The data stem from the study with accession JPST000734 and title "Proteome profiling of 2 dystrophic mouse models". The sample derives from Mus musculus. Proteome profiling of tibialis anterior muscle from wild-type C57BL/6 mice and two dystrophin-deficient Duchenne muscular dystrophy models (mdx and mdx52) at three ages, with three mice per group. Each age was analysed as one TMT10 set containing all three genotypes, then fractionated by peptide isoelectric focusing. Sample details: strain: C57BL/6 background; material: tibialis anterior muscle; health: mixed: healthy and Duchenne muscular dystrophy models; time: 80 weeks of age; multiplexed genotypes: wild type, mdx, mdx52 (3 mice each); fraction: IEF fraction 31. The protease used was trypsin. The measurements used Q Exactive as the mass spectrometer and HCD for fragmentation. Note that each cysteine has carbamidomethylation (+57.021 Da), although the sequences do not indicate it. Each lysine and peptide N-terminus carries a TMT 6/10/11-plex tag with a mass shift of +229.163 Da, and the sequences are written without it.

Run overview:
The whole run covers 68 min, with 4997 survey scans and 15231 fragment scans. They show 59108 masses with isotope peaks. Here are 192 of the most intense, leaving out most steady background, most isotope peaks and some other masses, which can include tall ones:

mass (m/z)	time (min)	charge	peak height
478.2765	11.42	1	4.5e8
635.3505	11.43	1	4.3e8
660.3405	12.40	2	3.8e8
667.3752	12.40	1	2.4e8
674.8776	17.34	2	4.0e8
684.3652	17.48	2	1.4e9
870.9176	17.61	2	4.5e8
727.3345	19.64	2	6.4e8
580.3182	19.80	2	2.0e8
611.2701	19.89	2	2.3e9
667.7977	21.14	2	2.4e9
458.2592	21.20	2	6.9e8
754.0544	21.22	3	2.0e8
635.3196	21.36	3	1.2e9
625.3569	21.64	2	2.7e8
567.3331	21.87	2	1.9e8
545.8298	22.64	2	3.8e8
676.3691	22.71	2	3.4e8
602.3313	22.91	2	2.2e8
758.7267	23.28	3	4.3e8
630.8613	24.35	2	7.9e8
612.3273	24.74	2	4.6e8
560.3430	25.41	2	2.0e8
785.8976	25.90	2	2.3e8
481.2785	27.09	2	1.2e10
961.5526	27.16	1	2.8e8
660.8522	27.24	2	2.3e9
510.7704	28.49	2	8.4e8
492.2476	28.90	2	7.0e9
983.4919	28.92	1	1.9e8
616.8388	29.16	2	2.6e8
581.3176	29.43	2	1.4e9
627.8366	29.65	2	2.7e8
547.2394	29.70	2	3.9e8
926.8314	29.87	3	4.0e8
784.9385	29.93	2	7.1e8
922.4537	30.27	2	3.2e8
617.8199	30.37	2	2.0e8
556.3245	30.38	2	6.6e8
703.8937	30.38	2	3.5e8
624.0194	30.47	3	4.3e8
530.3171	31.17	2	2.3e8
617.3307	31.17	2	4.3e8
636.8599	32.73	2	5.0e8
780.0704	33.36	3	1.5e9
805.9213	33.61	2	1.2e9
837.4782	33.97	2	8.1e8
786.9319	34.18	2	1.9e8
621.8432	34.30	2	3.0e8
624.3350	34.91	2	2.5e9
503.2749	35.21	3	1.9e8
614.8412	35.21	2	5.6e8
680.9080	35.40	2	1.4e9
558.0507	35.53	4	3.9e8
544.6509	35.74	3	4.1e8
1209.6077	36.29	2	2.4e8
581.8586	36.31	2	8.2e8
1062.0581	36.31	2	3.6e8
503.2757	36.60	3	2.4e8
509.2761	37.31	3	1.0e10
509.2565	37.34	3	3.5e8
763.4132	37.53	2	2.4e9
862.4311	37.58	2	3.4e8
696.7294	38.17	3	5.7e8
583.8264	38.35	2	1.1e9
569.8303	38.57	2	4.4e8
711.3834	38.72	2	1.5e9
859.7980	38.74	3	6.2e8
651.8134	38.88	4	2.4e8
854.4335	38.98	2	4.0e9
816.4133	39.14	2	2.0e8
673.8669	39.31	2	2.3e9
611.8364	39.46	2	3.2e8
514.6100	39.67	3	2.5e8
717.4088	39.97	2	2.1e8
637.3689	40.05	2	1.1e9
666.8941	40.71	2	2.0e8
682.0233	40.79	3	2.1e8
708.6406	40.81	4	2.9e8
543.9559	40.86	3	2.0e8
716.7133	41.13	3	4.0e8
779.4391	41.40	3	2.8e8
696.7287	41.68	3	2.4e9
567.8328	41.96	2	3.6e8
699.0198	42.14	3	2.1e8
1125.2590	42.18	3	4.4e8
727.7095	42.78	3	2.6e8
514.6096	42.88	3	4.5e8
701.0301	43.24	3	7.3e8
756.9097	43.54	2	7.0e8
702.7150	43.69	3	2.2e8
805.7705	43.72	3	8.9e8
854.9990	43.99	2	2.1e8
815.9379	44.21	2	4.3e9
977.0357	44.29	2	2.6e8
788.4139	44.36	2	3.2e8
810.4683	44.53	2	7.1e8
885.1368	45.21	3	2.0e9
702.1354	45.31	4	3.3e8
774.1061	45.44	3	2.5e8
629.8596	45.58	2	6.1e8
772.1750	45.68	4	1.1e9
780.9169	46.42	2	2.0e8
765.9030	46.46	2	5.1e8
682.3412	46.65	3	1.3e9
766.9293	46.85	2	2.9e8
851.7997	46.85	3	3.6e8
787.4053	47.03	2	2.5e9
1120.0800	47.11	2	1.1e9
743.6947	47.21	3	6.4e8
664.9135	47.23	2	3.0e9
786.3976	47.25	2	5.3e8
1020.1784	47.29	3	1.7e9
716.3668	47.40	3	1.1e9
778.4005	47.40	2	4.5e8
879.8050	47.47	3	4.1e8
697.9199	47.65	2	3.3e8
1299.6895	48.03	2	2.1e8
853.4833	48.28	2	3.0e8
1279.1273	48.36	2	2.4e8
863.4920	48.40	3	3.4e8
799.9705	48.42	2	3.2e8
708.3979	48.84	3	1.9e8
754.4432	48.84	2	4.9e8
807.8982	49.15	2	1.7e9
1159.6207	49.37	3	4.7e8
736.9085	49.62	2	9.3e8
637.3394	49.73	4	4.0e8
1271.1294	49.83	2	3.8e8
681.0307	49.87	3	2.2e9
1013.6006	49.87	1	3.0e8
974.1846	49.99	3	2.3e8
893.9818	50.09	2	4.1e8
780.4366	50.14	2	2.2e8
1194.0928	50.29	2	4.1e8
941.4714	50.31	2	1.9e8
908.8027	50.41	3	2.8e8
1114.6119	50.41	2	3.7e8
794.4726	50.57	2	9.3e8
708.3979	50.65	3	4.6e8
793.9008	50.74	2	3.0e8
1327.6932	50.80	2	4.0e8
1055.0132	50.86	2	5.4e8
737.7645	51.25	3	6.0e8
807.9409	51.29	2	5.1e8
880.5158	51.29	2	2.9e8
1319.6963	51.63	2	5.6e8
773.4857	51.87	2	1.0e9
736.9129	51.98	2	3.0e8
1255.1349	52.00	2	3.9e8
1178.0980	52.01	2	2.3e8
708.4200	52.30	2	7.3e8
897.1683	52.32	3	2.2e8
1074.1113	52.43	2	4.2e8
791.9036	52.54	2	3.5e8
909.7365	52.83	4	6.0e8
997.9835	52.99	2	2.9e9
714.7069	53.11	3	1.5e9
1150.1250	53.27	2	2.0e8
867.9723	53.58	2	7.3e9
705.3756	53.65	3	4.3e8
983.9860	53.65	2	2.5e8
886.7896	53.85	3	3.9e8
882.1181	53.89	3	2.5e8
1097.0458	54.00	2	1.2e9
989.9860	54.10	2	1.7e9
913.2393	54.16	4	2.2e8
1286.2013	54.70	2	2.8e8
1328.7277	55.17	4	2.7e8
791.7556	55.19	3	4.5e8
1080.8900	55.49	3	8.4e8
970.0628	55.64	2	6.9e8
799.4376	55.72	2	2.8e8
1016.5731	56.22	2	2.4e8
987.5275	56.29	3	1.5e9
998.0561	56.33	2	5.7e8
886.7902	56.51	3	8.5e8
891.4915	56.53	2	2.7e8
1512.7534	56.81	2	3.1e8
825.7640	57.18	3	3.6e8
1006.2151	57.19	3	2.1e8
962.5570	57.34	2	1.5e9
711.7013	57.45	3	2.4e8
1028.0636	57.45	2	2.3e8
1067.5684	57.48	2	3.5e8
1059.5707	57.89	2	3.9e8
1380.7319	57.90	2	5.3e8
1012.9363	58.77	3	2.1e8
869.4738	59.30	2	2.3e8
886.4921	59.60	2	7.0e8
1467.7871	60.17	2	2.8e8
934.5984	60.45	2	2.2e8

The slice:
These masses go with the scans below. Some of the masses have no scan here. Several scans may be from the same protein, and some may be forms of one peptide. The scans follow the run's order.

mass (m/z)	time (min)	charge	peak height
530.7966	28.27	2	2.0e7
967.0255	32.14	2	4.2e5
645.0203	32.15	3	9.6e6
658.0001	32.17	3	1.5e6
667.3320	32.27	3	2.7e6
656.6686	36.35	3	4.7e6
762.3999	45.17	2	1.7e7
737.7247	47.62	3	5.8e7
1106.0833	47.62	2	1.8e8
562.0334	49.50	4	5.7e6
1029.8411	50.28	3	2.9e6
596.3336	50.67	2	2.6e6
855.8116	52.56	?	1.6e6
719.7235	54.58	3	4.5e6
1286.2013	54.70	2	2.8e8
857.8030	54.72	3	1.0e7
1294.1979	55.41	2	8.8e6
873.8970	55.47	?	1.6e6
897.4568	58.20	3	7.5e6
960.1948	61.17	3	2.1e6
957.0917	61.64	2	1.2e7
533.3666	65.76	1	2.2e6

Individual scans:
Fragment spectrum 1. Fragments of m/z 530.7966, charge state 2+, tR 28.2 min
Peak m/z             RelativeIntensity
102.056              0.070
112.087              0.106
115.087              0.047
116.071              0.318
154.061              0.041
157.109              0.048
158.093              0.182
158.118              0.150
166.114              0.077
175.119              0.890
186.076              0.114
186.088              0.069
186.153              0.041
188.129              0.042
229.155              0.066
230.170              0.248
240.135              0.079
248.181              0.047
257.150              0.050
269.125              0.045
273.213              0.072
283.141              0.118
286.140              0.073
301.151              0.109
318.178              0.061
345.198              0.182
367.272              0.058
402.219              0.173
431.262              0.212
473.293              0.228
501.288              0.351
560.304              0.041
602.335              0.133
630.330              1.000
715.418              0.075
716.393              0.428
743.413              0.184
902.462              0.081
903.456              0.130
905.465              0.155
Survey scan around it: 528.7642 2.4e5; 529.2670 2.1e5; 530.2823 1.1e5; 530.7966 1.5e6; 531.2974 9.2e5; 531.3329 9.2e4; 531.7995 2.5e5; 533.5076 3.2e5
Peak labels:
- 175.12: y1 +R
- 318.18: y2 +E[+14.0157]
- 431.26: y3 +I
- 560.30: y4 +E
- 716.39: y6 +GV
- 345.20: b1 +D
- 402.22: b2 +G
- 501.29: b3 +V
- 630.33: b4 +E
- 743.41: b5 +I
- 157.11: y1-H2O
- 158.09: y1-NH3
- 301.15: y2-NH3
- 473.29: a3
- 602.34: a4
- 715.42: a5
- 229.16: IE[+14.0157]-CO internal
- 257.15: IE[+14.0157] internal
- 286.14: GVE internal
- 102.06: imm. E
- 112.09: imm. R-NH3
- 230.17: tag ion
Candidate sequences: {"DGVEIE[+14.0157]R": "90%"}
From: Titin (Ttn, A2ASS6)

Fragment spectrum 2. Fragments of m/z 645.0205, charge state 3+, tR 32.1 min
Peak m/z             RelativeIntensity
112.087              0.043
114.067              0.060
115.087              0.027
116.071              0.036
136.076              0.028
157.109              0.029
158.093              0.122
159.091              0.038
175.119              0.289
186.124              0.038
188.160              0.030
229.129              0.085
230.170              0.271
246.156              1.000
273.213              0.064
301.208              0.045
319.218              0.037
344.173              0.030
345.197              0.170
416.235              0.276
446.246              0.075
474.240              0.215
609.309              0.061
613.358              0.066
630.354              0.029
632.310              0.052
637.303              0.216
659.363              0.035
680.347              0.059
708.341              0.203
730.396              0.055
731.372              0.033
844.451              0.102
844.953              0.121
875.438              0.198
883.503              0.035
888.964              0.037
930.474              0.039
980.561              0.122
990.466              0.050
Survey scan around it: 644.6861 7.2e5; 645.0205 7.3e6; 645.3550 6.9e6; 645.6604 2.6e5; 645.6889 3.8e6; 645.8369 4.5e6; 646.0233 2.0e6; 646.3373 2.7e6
Peak labels:
- 175.12: y1 +R
- 246.16: y2 +A
- 613.36: y9²⁺
- 345.20: b1 +D
- 474.24: b2 +E
- 637.30: b3 +Y
- 708.34: b4 +A
- 630.35: b7²⁺ +PPK
- 730.40: b9²⁺ +AE
- 844.45: b11²⁺ +LD
- 157.11: y1-H2O
- 158.09: y1-NH3
- 229.13: y2-NH3
- 446.25: a2
- 609.31: a3
- 680.35: a4
- 883.50: PKAELD internal
- 112.09: imm. R-NH3
- 136.08: imm. Y
- 230.17: tag ion
- 844.95: b11²⁺ M+1
Candidate sequences: {"DEYAPPKAELDAR": "99%"}
From: Titin (Ttn, A2ASS6)

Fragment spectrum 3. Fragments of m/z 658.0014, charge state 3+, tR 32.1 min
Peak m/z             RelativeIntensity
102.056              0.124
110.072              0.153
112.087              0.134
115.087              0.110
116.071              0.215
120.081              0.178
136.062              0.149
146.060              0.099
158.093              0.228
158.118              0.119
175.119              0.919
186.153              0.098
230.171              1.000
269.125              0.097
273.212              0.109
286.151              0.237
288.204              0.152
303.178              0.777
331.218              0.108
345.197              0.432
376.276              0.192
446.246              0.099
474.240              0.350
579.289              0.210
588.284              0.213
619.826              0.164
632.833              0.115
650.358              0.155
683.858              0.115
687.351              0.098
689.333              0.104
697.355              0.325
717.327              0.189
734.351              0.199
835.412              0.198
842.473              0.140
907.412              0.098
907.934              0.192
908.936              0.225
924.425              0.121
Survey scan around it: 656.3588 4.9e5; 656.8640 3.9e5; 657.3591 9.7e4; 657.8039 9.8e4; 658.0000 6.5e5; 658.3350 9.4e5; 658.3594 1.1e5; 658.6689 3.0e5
Peak labels:
- 175.12: y1 +R
- 303.18: y2 +Q
- 579.29: y4 +FE
- 345.20: b1 +D
- 474.24: b2 +E
- 588.28: b3 +N
- 717.33: b4 +E
- 632.83: b6²⁺ +W[+3.9949]K
- 697.36: b7²⁺ +E
- 835.41: b9²⁺ +FE
- 158.09: y1-NH3
- 286.15: y2-NH3
- 619.83: y7-NH3²⁺
- 683.86: y8-H2O²⁺
- 446.25: a2
- 689.33: a4
- 102.06: imm. E
- 112.09: imm. R-NH3
- 120.08: imm. F
- 230.17: tag ion
Candidate sequences: {"DENEW[+3.9949]KEFEQR": "90%"}
From: Protein CDV3 (Cdv3, Q4VAA2)

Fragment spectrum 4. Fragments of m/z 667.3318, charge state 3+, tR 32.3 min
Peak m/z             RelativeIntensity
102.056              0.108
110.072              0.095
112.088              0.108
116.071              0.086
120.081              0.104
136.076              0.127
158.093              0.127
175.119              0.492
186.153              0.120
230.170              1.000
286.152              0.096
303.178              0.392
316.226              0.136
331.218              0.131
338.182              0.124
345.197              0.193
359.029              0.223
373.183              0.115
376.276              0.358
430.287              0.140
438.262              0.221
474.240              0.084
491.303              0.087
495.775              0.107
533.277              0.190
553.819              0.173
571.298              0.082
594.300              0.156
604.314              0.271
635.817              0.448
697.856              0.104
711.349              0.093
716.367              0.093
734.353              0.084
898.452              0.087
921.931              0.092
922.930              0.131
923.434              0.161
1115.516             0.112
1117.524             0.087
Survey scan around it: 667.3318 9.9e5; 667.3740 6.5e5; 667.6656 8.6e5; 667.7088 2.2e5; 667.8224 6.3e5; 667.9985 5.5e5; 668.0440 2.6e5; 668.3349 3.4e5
Relative to scan 3, this peptide measures about 27.99 Da heavier. Recurring here: scan 3's b1, b2, y1 and y2. Moved by the same mass, divided by the ion's charge: scan 3's b7²⁺ to 711.35.
Peak labels:
- 175.12: y1 +R
- 303.18: y2 +Q
- 345.20: b1 +D
- 474.24: b2 +E
- 711.35: b7²⁺
- 158.09: y1-NH3
- 286.15: y2-NH3
- 102.06: imm. E
- 112.09: imm. R-NH3
- 120.08: imm. F
- 230.17: tag ion
Candidate sequences: {"DENEW[+31.9898]KEFEQR": "85%", "another sequence or form": "15%"}
From: Protein CDV3 (Cdv3, Q4VAA2)

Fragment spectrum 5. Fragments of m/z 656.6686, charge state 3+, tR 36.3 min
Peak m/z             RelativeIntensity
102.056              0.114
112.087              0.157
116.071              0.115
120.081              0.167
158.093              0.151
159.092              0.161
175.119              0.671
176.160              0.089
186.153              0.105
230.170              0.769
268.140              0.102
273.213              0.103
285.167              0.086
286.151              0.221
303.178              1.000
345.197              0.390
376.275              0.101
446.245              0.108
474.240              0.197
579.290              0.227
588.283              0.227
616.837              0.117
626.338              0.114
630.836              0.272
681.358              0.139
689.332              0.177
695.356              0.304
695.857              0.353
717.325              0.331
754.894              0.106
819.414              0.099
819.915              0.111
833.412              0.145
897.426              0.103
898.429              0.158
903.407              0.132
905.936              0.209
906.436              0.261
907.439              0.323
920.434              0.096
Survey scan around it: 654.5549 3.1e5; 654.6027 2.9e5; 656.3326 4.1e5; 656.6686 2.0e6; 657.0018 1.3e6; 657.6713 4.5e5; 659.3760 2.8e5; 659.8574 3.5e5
Against scan 3, the neutral mass is about 4.00 Da lighter. The peaks in common include that scan's b1, b2, b3, b4, y1, y2 and y4. Moved by the same mass, divided by the ion's charge: scan 3's b6²⁺ to 630.84, b7²⁺ to 695.36, b9²⁺ to 833.41.
Peak labels:
- 175.12: y1 +R
- 303.18: y2 +Q
- 579.29: y4 +FE
- 626.34: y7²⁺ +WKE
- 345.20: b1 +D
- 474.24: b2 +E
- 588.28: b3 +N
- 717.33: b4 +E
- 903.41: b5 +W
- 630.84: b6²⁺ +K
- 695.36: b7²⁺ +E
- 833.41: b9²⁺ +FE
- 158.09: y1-NH3
- 285.17: y2-H2O
- 286.15: y2-NH3
- 446.25: a2
- 689.33: a4
- 102.06: imm. E
- 112.09: imm. R-NH3
- 120.08: imm. F
- 159.09: imm. W
- 230.17: tag ion
- 695.86: b7²⁺ M+1
Candidate sequences: {"DENEWKEFEQR": "99%"}
From: Protein CDV3 (Cdv3, Q4VAA2)

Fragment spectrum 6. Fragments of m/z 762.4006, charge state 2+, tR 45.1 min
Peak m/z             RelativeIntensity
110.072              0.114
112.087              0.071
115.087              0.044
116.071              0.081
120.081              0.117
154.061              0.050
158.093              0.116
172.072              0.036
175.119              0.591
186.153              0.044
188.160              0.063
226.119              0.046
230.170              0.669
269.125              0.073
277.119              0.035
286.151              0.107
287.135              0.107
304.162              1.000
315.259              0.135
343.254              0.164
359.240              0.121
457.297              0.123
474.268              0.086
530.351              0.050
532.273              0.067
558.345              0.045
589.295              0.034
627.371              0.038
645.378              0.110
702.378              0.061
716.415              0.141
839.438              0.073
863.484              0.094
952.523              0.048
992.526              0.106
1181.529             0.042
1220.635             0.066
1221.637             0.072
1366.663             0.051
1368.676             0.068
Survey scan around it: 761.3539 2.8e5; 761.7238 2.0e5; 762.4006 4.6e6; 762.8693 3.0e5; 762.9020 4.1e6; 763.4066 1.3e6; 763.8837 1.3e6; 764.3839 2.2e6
Peak labels:
- 175.12: y1 +R
- 304.16: y2 +E
- 532.27: y4 +LN[+0.9840]
- 343.25: b1 +I
- 457.30: b2 +N
- 558.35: b3 +T
- 645.38: b4 +S
- 716.42: b5 +A
- 863.48: b6 +F
- 992.53: b7 +E
- 1220.64: b9 +LN[+0.9840]
- 158.09: y1-NH3
- 286.15: y2-H2O
- 287.14: y2-NH3
- 627.37: b4-H2O
- 315.26: a1
- 530.35: a3
- 277.12: FE internal
- 112.09: imm. R-NH3
- 120.08: imm. F
- 230.17: tag ion
- 1221.64: b9 M+1
Candidate sequences: {"INTSAFELN[+0.9840]ER": "99%"}
From: Titin (Ttn, A2ASS6)

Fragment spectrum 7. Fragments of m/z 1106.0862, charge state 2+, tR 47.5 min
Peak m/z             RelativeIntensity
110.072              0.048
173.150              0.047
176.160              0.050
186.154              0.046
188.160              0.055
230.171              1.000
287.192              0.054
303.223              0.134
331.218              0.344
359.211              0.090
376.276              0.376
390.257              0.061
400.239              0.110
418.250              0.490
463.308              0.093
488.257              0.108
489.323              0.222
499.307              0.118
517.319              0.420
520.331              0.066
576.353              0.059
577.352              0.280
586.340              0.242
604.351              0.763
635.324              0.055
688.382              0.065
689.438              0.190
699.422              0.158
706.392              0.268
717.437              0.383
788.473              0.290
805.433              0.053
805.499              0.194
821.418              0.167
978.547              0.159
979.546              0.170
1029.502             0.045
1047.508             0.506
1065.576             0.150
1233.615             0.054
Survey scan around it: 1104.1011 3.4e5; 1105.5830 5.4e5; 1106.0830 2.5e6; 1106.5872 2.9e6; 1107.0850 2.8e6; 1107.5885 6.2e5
Peak labels:
- 376.28: y1 +K
- 463.31: y2 +S
- 520.33: y3 +G
- 577.35: y4 +G
- 706.39: y5 +E
- 821.42: y6 +D
- 1047.51: y8 +PE
- 1233.62: y10 +SV
- 331.22: b1 +T
- 418.25: b2 +S
- 517.32: b3 +V
- 604.35: b4 +S
- 717.44: b5 +L
- 788.47: b6 +A
- 978.55: b7 +W[+3.9949]
- 1065.58: b8 +S
- 688.38: y5-H2O
- 1029.50: y8-H2O
- 400.24: b2-H2O
- 499.31: b3-H2O
- 586.34: b4-H2O
- 699.42: b5-H2O
- 303.22: a1
- 390.26: a2
- 489.32: a3
- 576.35: a4
- 689.44: a5
- 230.17: tag ion
- 979.55: b7 M+1
Candidate sequences: {"TSVSLAW[+3.9949]SVPEDEGGSK": "90%"}
From: Titin (Ttn, A2ASS6)

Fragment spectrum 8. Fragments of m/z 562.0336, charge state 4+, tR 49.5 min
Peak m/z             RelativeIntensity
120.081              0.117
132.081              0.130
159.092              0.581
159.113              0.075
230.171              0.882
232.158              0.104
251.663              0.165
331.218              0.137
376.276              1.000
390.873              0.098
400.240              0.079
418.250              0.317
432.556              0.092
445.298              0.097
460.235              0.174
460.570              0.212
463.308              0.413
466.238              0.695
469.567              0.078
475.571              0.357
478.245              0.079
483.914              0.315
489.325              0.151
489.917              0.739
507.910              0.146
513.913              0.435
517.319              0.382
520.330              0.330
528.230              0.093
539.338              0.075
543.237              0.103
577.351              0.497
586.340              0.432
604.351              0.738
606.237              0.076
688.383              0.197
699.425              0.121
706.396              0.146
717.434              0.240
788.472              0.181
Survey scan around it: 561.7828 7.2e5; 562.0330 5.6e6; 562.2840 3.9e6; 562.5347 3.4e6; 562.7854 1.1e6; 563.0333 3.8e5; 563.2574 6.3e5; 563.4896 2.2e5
Against scan 7, this peptide measures about 33.95 Da heavier. Shared peaks include that scan's b4, b5, b6, y1, y2, y3, y4 and y5.
Peak labels:
- 376.28: y1 +K
- 463.31: y2 +S
- 232.16: y2²⁺
- 520.33: y3 +G
- 577.35: y4 +G
- 706.40: y5 +E
- 543.24: y8²⁺ +PE[+37.9469]D
- 331.22: b1 +T
- 418.25: b2 +S
- 517.32: b3 +V
- 604.35: b4 +S
- 717.43: b5 +L
- 788.47: b6 +A
- 445.30: y2-H2O
- 251.66: y3-H2O²⁺
- 688.38: y5-H2O
- 400.24: b2-H2O
- 586.34: b4-H2O
- 699.43: b5-H2O
- 489.33: a3
- 159.09: imm. W
- 230.17: tag ion
Candidate sequences: {"TSVSLAWSVPEDEGGSK with a calcium ion in place of two protons (+37.947 Da); the site is not settled": "90%"}
From: Titin (Ttn, A2ASS6)

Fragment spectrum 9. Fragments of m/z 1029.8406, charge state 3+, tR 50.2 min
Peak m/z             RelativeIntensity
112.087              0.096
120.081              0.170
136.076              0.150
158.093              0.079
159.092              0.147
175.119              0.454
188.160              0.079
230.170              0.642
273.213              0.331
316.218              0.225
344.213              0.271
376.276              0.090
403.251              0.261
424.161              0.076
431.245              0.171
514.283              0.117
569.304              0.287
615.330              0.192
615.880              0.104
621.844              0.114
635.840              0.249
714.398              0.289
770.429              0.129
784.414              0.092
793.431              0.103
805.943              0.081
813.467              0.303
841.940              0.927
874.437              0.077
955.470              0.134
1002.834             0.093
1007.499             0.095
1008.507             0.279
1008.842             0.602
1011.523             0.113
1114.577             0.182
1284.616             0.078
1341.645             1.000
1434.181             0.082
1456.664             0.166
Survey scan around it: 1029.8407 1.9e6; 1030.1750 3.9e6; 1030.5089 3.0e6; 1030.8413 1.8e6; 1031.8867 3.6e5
Peak labels:
- 175.12: y1 +R
- 1011.52: y8
- 1284.62: y11 +GSE
- 1341.65: y12 +G
- 1456.66: y13 +D
- 955.47: y17²⁺
- 344.21: b1 +N
- 431.25: b2 +S
- 158.09: y1-NH3
- 514.28: b3-CH4SO
- 615.33: b4-CH4SO
- 714.40: b5-CH4SO
- 813.47: b6-CH4SO
- 1114.58: b8-CH4SO
- 316.22: a1
- 403.25: a2
- 1008.51: p-CH4SO³⁺
- 112.09: imm. R-NH3
- 120.08: imm. F
- 136.08: imm. Y
- 159.09: imm. W
- 230.17: tag ion
- 1008.84: p-CH4SO³⁺ M+1
Candidate sequences: {"NSM[+15.9949]TVVWDRPTVDGGSEINGYFLER": "90%"}
From: Titin (Ttn, A2ASS6)

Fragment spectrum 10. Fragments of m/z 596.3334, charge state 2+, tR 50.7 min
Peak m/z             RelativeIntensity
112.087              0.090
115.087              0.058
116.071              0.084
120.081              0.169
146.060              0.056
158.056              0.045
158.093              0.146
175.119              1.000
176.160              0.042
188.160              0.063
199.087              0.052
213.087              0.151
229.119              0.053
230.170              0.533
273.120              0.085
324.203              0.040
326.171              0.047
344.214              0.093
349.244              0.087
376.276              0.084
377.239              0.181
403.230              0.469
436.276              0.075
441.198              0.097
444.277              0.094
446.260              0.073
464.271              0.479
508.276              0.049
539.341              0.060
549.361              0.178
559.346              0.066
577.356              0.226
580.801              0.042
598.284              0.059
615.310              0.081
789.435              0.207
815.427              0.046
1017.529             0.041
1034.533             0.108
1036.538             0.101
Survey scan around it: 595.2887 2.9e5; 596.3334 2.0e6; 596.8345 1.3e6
Peak labels:
- 175.12: y1 +R
- 403.23: y3 +LD
- 615.31: y5 +PD
- 815.43: y7 +SI
- 377.24: b1 +F
- 464.27: b2 +S
- 577.36: b3 +I
- 789.44: b5 +PD
- 158.09: y1-NH3
- 273.12: y2-NH3
- 598.28: y5-NH3
- 446.26: b2-H2O
- 559.35: b3-H2O
- 349.24: a1
- 436.28: a2
- 549.36: a3
- 213.09: PD internal
- 229.12: DL internal
- 326.17: IPD internal
- 441.20: PDLD internal
- 112.09: imm. R-NH3
- 120.08: imm. F
- 230.17: tag ion
Candidate sequences: {"FSIPDLDR": "98%"}
From: Protein DPCD (Dpcd, Q8BPA8)

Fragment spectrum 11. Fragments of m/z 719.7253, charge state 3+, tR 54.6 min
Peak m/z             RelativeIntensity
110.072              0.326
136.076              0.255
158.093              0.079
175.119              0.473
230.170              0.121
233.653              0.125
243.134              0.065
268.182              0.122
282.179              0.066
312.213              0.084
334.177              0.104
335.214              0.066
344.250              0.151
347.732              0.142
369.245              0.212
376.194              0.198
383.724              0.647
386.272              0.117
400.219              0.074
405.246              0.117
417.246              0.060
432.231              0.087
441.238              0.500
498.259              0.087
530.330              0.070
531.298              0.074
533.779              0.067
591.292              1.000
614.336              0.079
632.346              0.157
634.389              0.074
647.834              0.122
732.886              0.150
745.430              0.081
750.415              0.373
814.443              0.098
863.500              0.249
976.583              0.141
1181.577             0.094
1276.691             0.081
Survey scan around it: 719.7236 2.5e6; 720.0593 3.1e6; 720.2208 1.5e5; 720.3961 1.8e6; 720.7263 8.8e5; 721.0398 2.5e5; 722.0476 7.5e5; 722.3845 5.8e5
Peak labels:
- 175.12: y1 +R
- 417.25: y3 +LE
- 530.33: y4 +I
- 750.42: y6 +GY
- 863.50: y7 +L
- 976.58: y8 +I
- 1276.69: y12
- 386.27: b1 +R
- 383.72: b5²⁺
- 441.24: b6²⁺ +D
- 498.26: b8²⁺ +GG
- 533.78: b9²⁺ +A
- 1181.58: b10 +D
- 591.29: b10²⁺
- 647.83: b11²⁺ +I
- 732.89: b13²⁺ +LG
- 158.09: y1-NH3
- 400.22: y3-NH3
- 233.65: b2-NH3²⁺
- 282.18: b3-NH3²⁺
- 634.39: b4-NH3
- 432.23: b6-H2O²⁺
- 243.13: LE internal
- 334.18: LGY internal
- 136.08: imm. Y
- 230.17: tag ion
Candidate sequences: {"RPPADDGGADILGYILER": "99%"}
From: Titin (Ttn, A2ASS6)

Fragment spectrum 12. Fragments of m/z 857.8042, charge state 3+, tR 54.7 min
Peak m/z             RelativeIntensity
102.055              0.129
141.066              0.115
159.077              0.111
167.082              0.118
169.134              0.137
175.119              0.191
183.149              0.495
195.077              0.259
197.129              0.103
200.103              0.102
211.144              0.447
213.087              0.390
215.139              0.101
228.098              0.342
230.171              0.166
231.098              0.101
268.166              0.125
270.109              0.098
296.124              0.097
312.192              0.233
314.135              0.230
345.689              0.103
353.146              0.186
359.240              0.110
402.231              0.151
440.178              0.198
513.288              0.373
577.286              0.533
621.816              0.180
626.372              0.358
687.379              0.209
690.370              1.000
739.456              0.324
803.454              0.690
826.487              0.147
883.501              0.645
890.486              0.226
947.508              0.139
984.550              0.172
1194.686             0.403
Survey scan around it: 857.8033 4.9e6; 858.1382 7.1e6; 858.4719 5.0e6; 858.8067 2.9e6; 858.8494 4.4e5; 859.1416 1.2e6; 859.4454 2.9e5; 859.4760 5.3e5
Peak labels:
- 175.12: y1 +R
- 359.24: y3 +AL
- 687.38: y6 +AQE
- 883.50: y8 +PV
- 984.55: y9 +T
- 1194.69: y11 +PL
- 577.29: b3 +M[+15.9949]AE
- 690.37: b4 +I
- 803.45: b5 +L
- 890.49: b6 +S
- 947.51: b7 +G
- 513.29: b3-CH4SO
- 626.37: b4-CH4SO
- 739.46: b5-CH4SO
- 826.49: b6-CH4SO
- 141.07: GT-H2O internal
- 159.08: GT internal
- 169.13: VP-CO internal
- 183.15: PL-CO internal
- 197.13: VP internal
- 200.10: AQ internal
- 211.14: PL internal
- 213.09: TE-H2O internal
- 215.14: LT internal
- 231.10: TE internal
- 268.17: PVA internal
- 312.19: PLT internal
- 102.06: imm. E
- 230.17: tag ion
Candidate sequences: {"M[+15.9949]AEILSGTETVPLTPVAQEALR": "99%"}
From: Titin (Ttn, A2ASS6)

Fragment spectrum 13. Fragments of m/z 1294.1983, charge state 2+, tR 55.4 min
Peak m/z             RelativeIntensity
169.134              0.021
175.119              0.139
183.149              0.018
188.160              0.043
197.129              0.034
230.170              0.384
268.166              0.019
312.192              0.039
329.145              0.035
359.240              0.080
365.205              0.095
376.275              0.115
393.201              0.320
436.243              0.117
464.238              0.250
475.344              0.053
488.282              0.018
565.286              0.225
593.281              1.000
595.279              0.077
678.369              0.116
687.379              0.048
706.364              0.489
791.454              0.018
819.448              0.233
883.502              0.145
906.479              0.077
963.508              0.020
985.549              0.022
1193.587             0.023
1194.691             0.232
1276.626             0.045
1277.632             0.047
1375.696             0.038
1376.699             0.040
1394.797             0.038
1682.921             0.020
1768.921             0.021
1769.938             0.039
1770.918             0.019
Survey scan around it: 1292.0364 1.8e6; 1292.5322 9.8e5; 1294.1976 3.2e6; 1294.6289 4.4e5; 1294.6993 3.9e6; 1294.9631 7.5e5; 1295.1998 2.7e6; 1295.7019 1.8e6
Against scan 12, the neutral mass is about 15.99 Da heavier. Shared peaks include scan 12's y1, y3, y6, y8 and y11. Moved by the same mass: scan 12's b3 to 593.28, b4 to 706.36, b5 to 819.45, b6 to 906.48, b7 to 963.51.
Peak labels:
- 175.12: y1 +R
- 359.24: y3 +AL
- 488.28: y4 +E
- 687.38: y6 +AQ
- 883.50: y8 +PV
- 1194.69: y11 +PLT
- 1394.80: y13 +TV
- 393.20: b1 +M[+31.9898]
- 464.24: b2 +A
- 593.28: b3 +E
- 706.36: b4 +I
- 819.45: b5 +L
- 906.48: b6 +S
- 963.51: b7 +G
- 1193.59: b9 +TE
- 1276.63: b10-H2O
- 1375.70: b11-H2O
- 365.21: a1
- 436.24: a2
- 565.29: a3
- 678.37: a4
- 791.45: a5
- 169.13: VP-CO internal
- 197.13: VP internal
- 268.17: PVA internal
- 312.19: PLT internal
- 329.15: AQE internal
- 230.17: tag ion
- 1277.63: b10-H2O M+1
- 1376.70: b11-H2O M+1
Candidate sequences: {"M[+31.9898]AEILSGTETVPLTPVAQEALR": "90%"}
From: Titin (Ttn, A2ASS6)

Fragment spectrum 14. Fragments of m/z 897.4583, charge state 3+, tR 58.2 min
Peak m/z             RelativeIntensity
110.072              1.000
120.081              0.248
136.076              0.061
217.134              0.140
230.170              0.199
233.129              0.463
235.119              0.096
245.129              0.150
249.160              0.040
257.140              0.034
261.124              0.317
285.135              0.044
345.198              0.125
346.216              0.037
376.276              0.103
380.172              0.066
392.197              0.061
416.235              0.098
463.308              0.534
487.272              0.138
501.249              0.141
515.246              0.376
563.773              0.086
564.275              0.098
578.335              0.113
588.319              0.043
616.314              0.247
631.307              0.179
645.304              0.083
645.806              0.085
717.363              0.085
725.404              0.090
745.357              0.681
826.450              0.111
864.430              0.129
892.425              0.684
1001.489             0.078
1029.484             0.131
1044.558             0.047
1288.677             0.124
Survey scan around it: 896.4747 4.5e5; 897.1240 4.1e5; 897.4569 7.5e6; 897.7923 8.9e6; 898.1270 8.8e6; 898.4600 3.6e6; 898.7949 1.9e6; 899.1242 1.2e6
Peak labels:
- 376.28: y1 +K
- 463.31: y2 +S
- 578.34: y3 +D
- 725.40: y4 +F
- 826.45: y5 +T
- 1044.56: y7 +FA
- 1288.68: y9 +PF
- 345.20: b1 +D
- 416.24: b2 +A
- 487.27: b3 +A
- 616.31: b4 +E
- 745.36: b5 +E
- 892.43: b6 +F
- 1029.48: b7 +H
- 515.25: b7²⁺
- 563.77: b8²⁺ +P
- 645.30: b9²⁺ +Y
- 588.32: a4
- 717.36: a5
- 864.43: a6
- 1001.49: a7
- 217.13: PF-CO internal
- 233.13: PY-CO internal
- 235.12: HP internal
- 245.13: PF internal
- 257.14: FH-CO internal
- 261.12: PY internal
- 285.14: FH internal
- 392.20: PFF internal
- 110.07: imm. H
- 120.08: imm. F
- 136.08: imm. Y
- 230.17: tag ion
- 564.28: b8²⁺ M+1
- 645.81: b9²⁺ M+1
Candidate sequences: {"DAAEEFHPYIPFFATFDSK": "99%"}
From: Calsequestrin-1 (Casq1, O09165)

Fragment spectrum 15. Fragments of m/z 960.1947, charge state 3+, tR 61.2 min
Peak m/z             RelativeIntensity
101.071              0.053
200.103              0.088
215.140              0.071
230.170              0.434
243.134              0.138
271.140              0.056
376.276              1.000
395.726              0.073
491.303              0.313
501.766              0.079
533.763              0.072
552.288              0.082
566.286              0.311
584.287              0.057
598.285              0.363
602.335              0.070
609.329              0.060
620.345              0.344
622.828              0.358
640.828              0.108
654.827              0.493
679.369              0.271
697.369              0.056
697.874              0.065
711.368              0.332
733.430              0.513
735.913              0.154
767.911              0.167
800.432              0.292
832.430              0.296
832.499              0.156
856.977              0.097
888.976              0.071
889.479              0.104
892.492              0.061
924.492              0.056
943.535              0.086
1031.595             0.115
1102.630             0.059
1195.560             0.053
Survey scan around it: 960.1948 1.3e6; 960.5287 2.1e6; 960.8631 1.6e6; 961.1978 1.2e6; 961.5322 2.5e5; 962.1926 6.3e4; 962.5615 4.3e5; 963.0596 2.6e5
Peak labels:
- 376.28: y1 +K
- 491.30: y2 +D
- 620.35: y3 +E
- 733.43: y4 +L
- 832.50: y5 +V
- 1031.60: y7 +AQ
- 1102.63: y8 +A
- 395.73: b4²⁺
- 533.76: b6²⁺ +M[+15.9949]E
- 1195.56: b7 +E
- 598.29: b7²⁺
- 654.83: b8²⁺ +L
- 711.37: b9²⁺ +I
- 767.91: b10²⁺ +L
- 832.43: b11²⁺ +E
- 888.98: b12²⁺ +L
- 924.49: b13²⁺ +A
- 602.34: y3-H2O
- 943.54: y6-NH3
- 200.10: AQ internal
- 215.14: EL-CO internal
- 243.13: EL internal
- 271.14: AAQ internal
- 101.07: imm. Q
- 230.17: tag ion
- 889.48: b12²⁺ M+1
Candidate sequences: {"RQFEM[+15.9949]EELILELAAQVLEDK": "99%"}
From: Calsequestrin-1 (Casq1, O09165)

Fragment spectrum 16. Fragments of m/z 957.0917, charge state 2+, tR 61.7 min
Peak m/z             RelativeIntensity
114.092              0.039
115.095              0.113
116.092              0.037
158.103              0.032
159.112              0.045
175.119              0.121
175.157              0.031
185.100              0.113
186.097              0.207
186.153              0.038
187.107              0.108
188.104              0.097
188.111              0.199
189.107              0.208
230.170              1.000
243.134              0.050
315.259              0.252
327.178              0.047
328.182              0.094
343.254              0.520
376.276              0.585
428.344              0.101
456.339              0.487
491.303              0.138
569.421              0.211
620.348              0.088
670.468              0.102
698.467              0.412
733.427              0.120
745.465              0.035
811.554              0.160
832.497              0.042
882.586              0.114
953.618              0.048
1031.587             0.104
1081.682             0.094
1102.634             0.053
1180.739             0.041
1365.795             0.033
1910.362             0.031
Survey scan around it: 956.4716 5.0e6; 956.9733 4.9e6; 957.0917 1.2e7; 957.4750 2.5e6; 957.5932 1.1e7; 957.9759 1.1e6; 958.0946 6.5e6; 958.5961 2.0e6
Compared with scan 15, this peptide measures about 965.39 Da lighter. The peaks in common include that scan's y1, y2, y3, y4, y5, y7 and y8.
Peak labels:
- 376.28: y1 +K
- 491.30: y2 +D
- 620.35: y3 +E
- 733.43: y4 +L
- 832.50: y5 +V
- 1031.59: y7 +AQ
- 1102.63: y8 +A
- 343.25: b1 +L
- 456.34: b2 +I
- 569.42: b3 +L
- 698.47: b4 +E
- 811.55: b5 +L
- 882.59: b6 +A
- 953.62: b7 +A
- 1081.68: b8 +Q
- 1180.74: b9 +V
- 315.26: a1
- 428.34: a2
- 670.47: a4
- 243.13: LE internal
- 230.17: tag ion
Candidate sequences: {"LILELAAQVLEDK": "99%"}
From: Calsequestrin-1 (Casq1, O09165)

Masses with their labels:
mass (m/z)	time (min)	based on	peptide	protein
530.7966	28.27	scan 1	DGVEIE[+14.0157]R	Ttn
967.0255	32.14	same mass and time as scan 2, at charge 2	DEYAPPKAELDAR	Ttn
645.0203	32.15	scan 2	DEYAPPKAELDAR	Ttn
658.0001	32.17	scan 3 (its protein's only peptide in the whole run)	DENEW[+3.9949]KEFEQR	Cdv3 (rests on one peptide)
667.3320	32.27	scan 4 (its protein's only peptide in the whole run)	DENEW[+31.9898]KEFEQR	Cdv3 (rests on one peptide)
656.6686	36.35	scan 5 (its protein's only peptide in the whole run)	DENEWKEFEQR	Cdv3 (rests on one peptide)
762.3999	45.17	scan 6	INTSAFELN[+0.9840]ER	Ttn
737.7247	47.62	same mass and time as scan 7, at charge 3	TSVSLAW[+3.9949]SVPEDEGGSK	Ttn
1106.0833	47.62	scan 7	TSVSLAW[+3.9949]SVPEDEGGSK	Ttn
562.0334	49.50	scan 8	TSVSLAWSVPEDEGGSK with a calcium ion in place of two protons (+37.947 Da); the site is not settled	Ttn
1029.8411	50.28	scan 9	NSM[+15.9949]TVVWDRPTVDGGSEINGYFLER	Ttn
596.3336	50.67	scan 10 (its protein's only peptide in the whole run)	FSIPDLDR	Dpcd (rests on one peptide)
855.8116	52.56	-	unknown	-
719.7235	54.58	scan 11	RPPADDGGADILGYILER	Ttn
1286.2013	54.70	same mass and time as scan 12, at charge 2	M[+15.9949]AEILSGTETVPLTPVAQEALR	Ttn
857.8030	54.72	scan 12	M[+15.9949]AEILSGTETVPLTPVAQEALR	Ttn
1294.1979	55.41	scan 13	M[+31.9898]AEILSGTETVPLTPVAQEALR	Ttn
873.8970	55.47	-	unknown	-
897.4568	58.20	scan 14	DAAEEFHPYIPFFATFDSK	Casq1
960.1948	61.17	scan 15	RQFEM[+15.9949]EELILELAAQVLEDK	Casq1
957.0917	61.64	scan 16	LILELAAQVLEDK	Casq1
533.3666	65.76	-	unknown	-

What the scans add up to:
- Scans 1, 2, 6, 7, 8, 9, 11, 12 and 13: 7 peptides of Titin (Ttn, A2ASS6). These scans cover residues 28869-28893, 29784-29790, 30828-30840, 31836-31852, 32039-32056, 33125-33135 and 33703-33724 of its 35213 residues.
- Scans 14, 15 and 16: 3 peptides of Calsequestrin-1 (Casq1, O09165). These scans cover residues 83-102 and 199-217 of its 405 residues.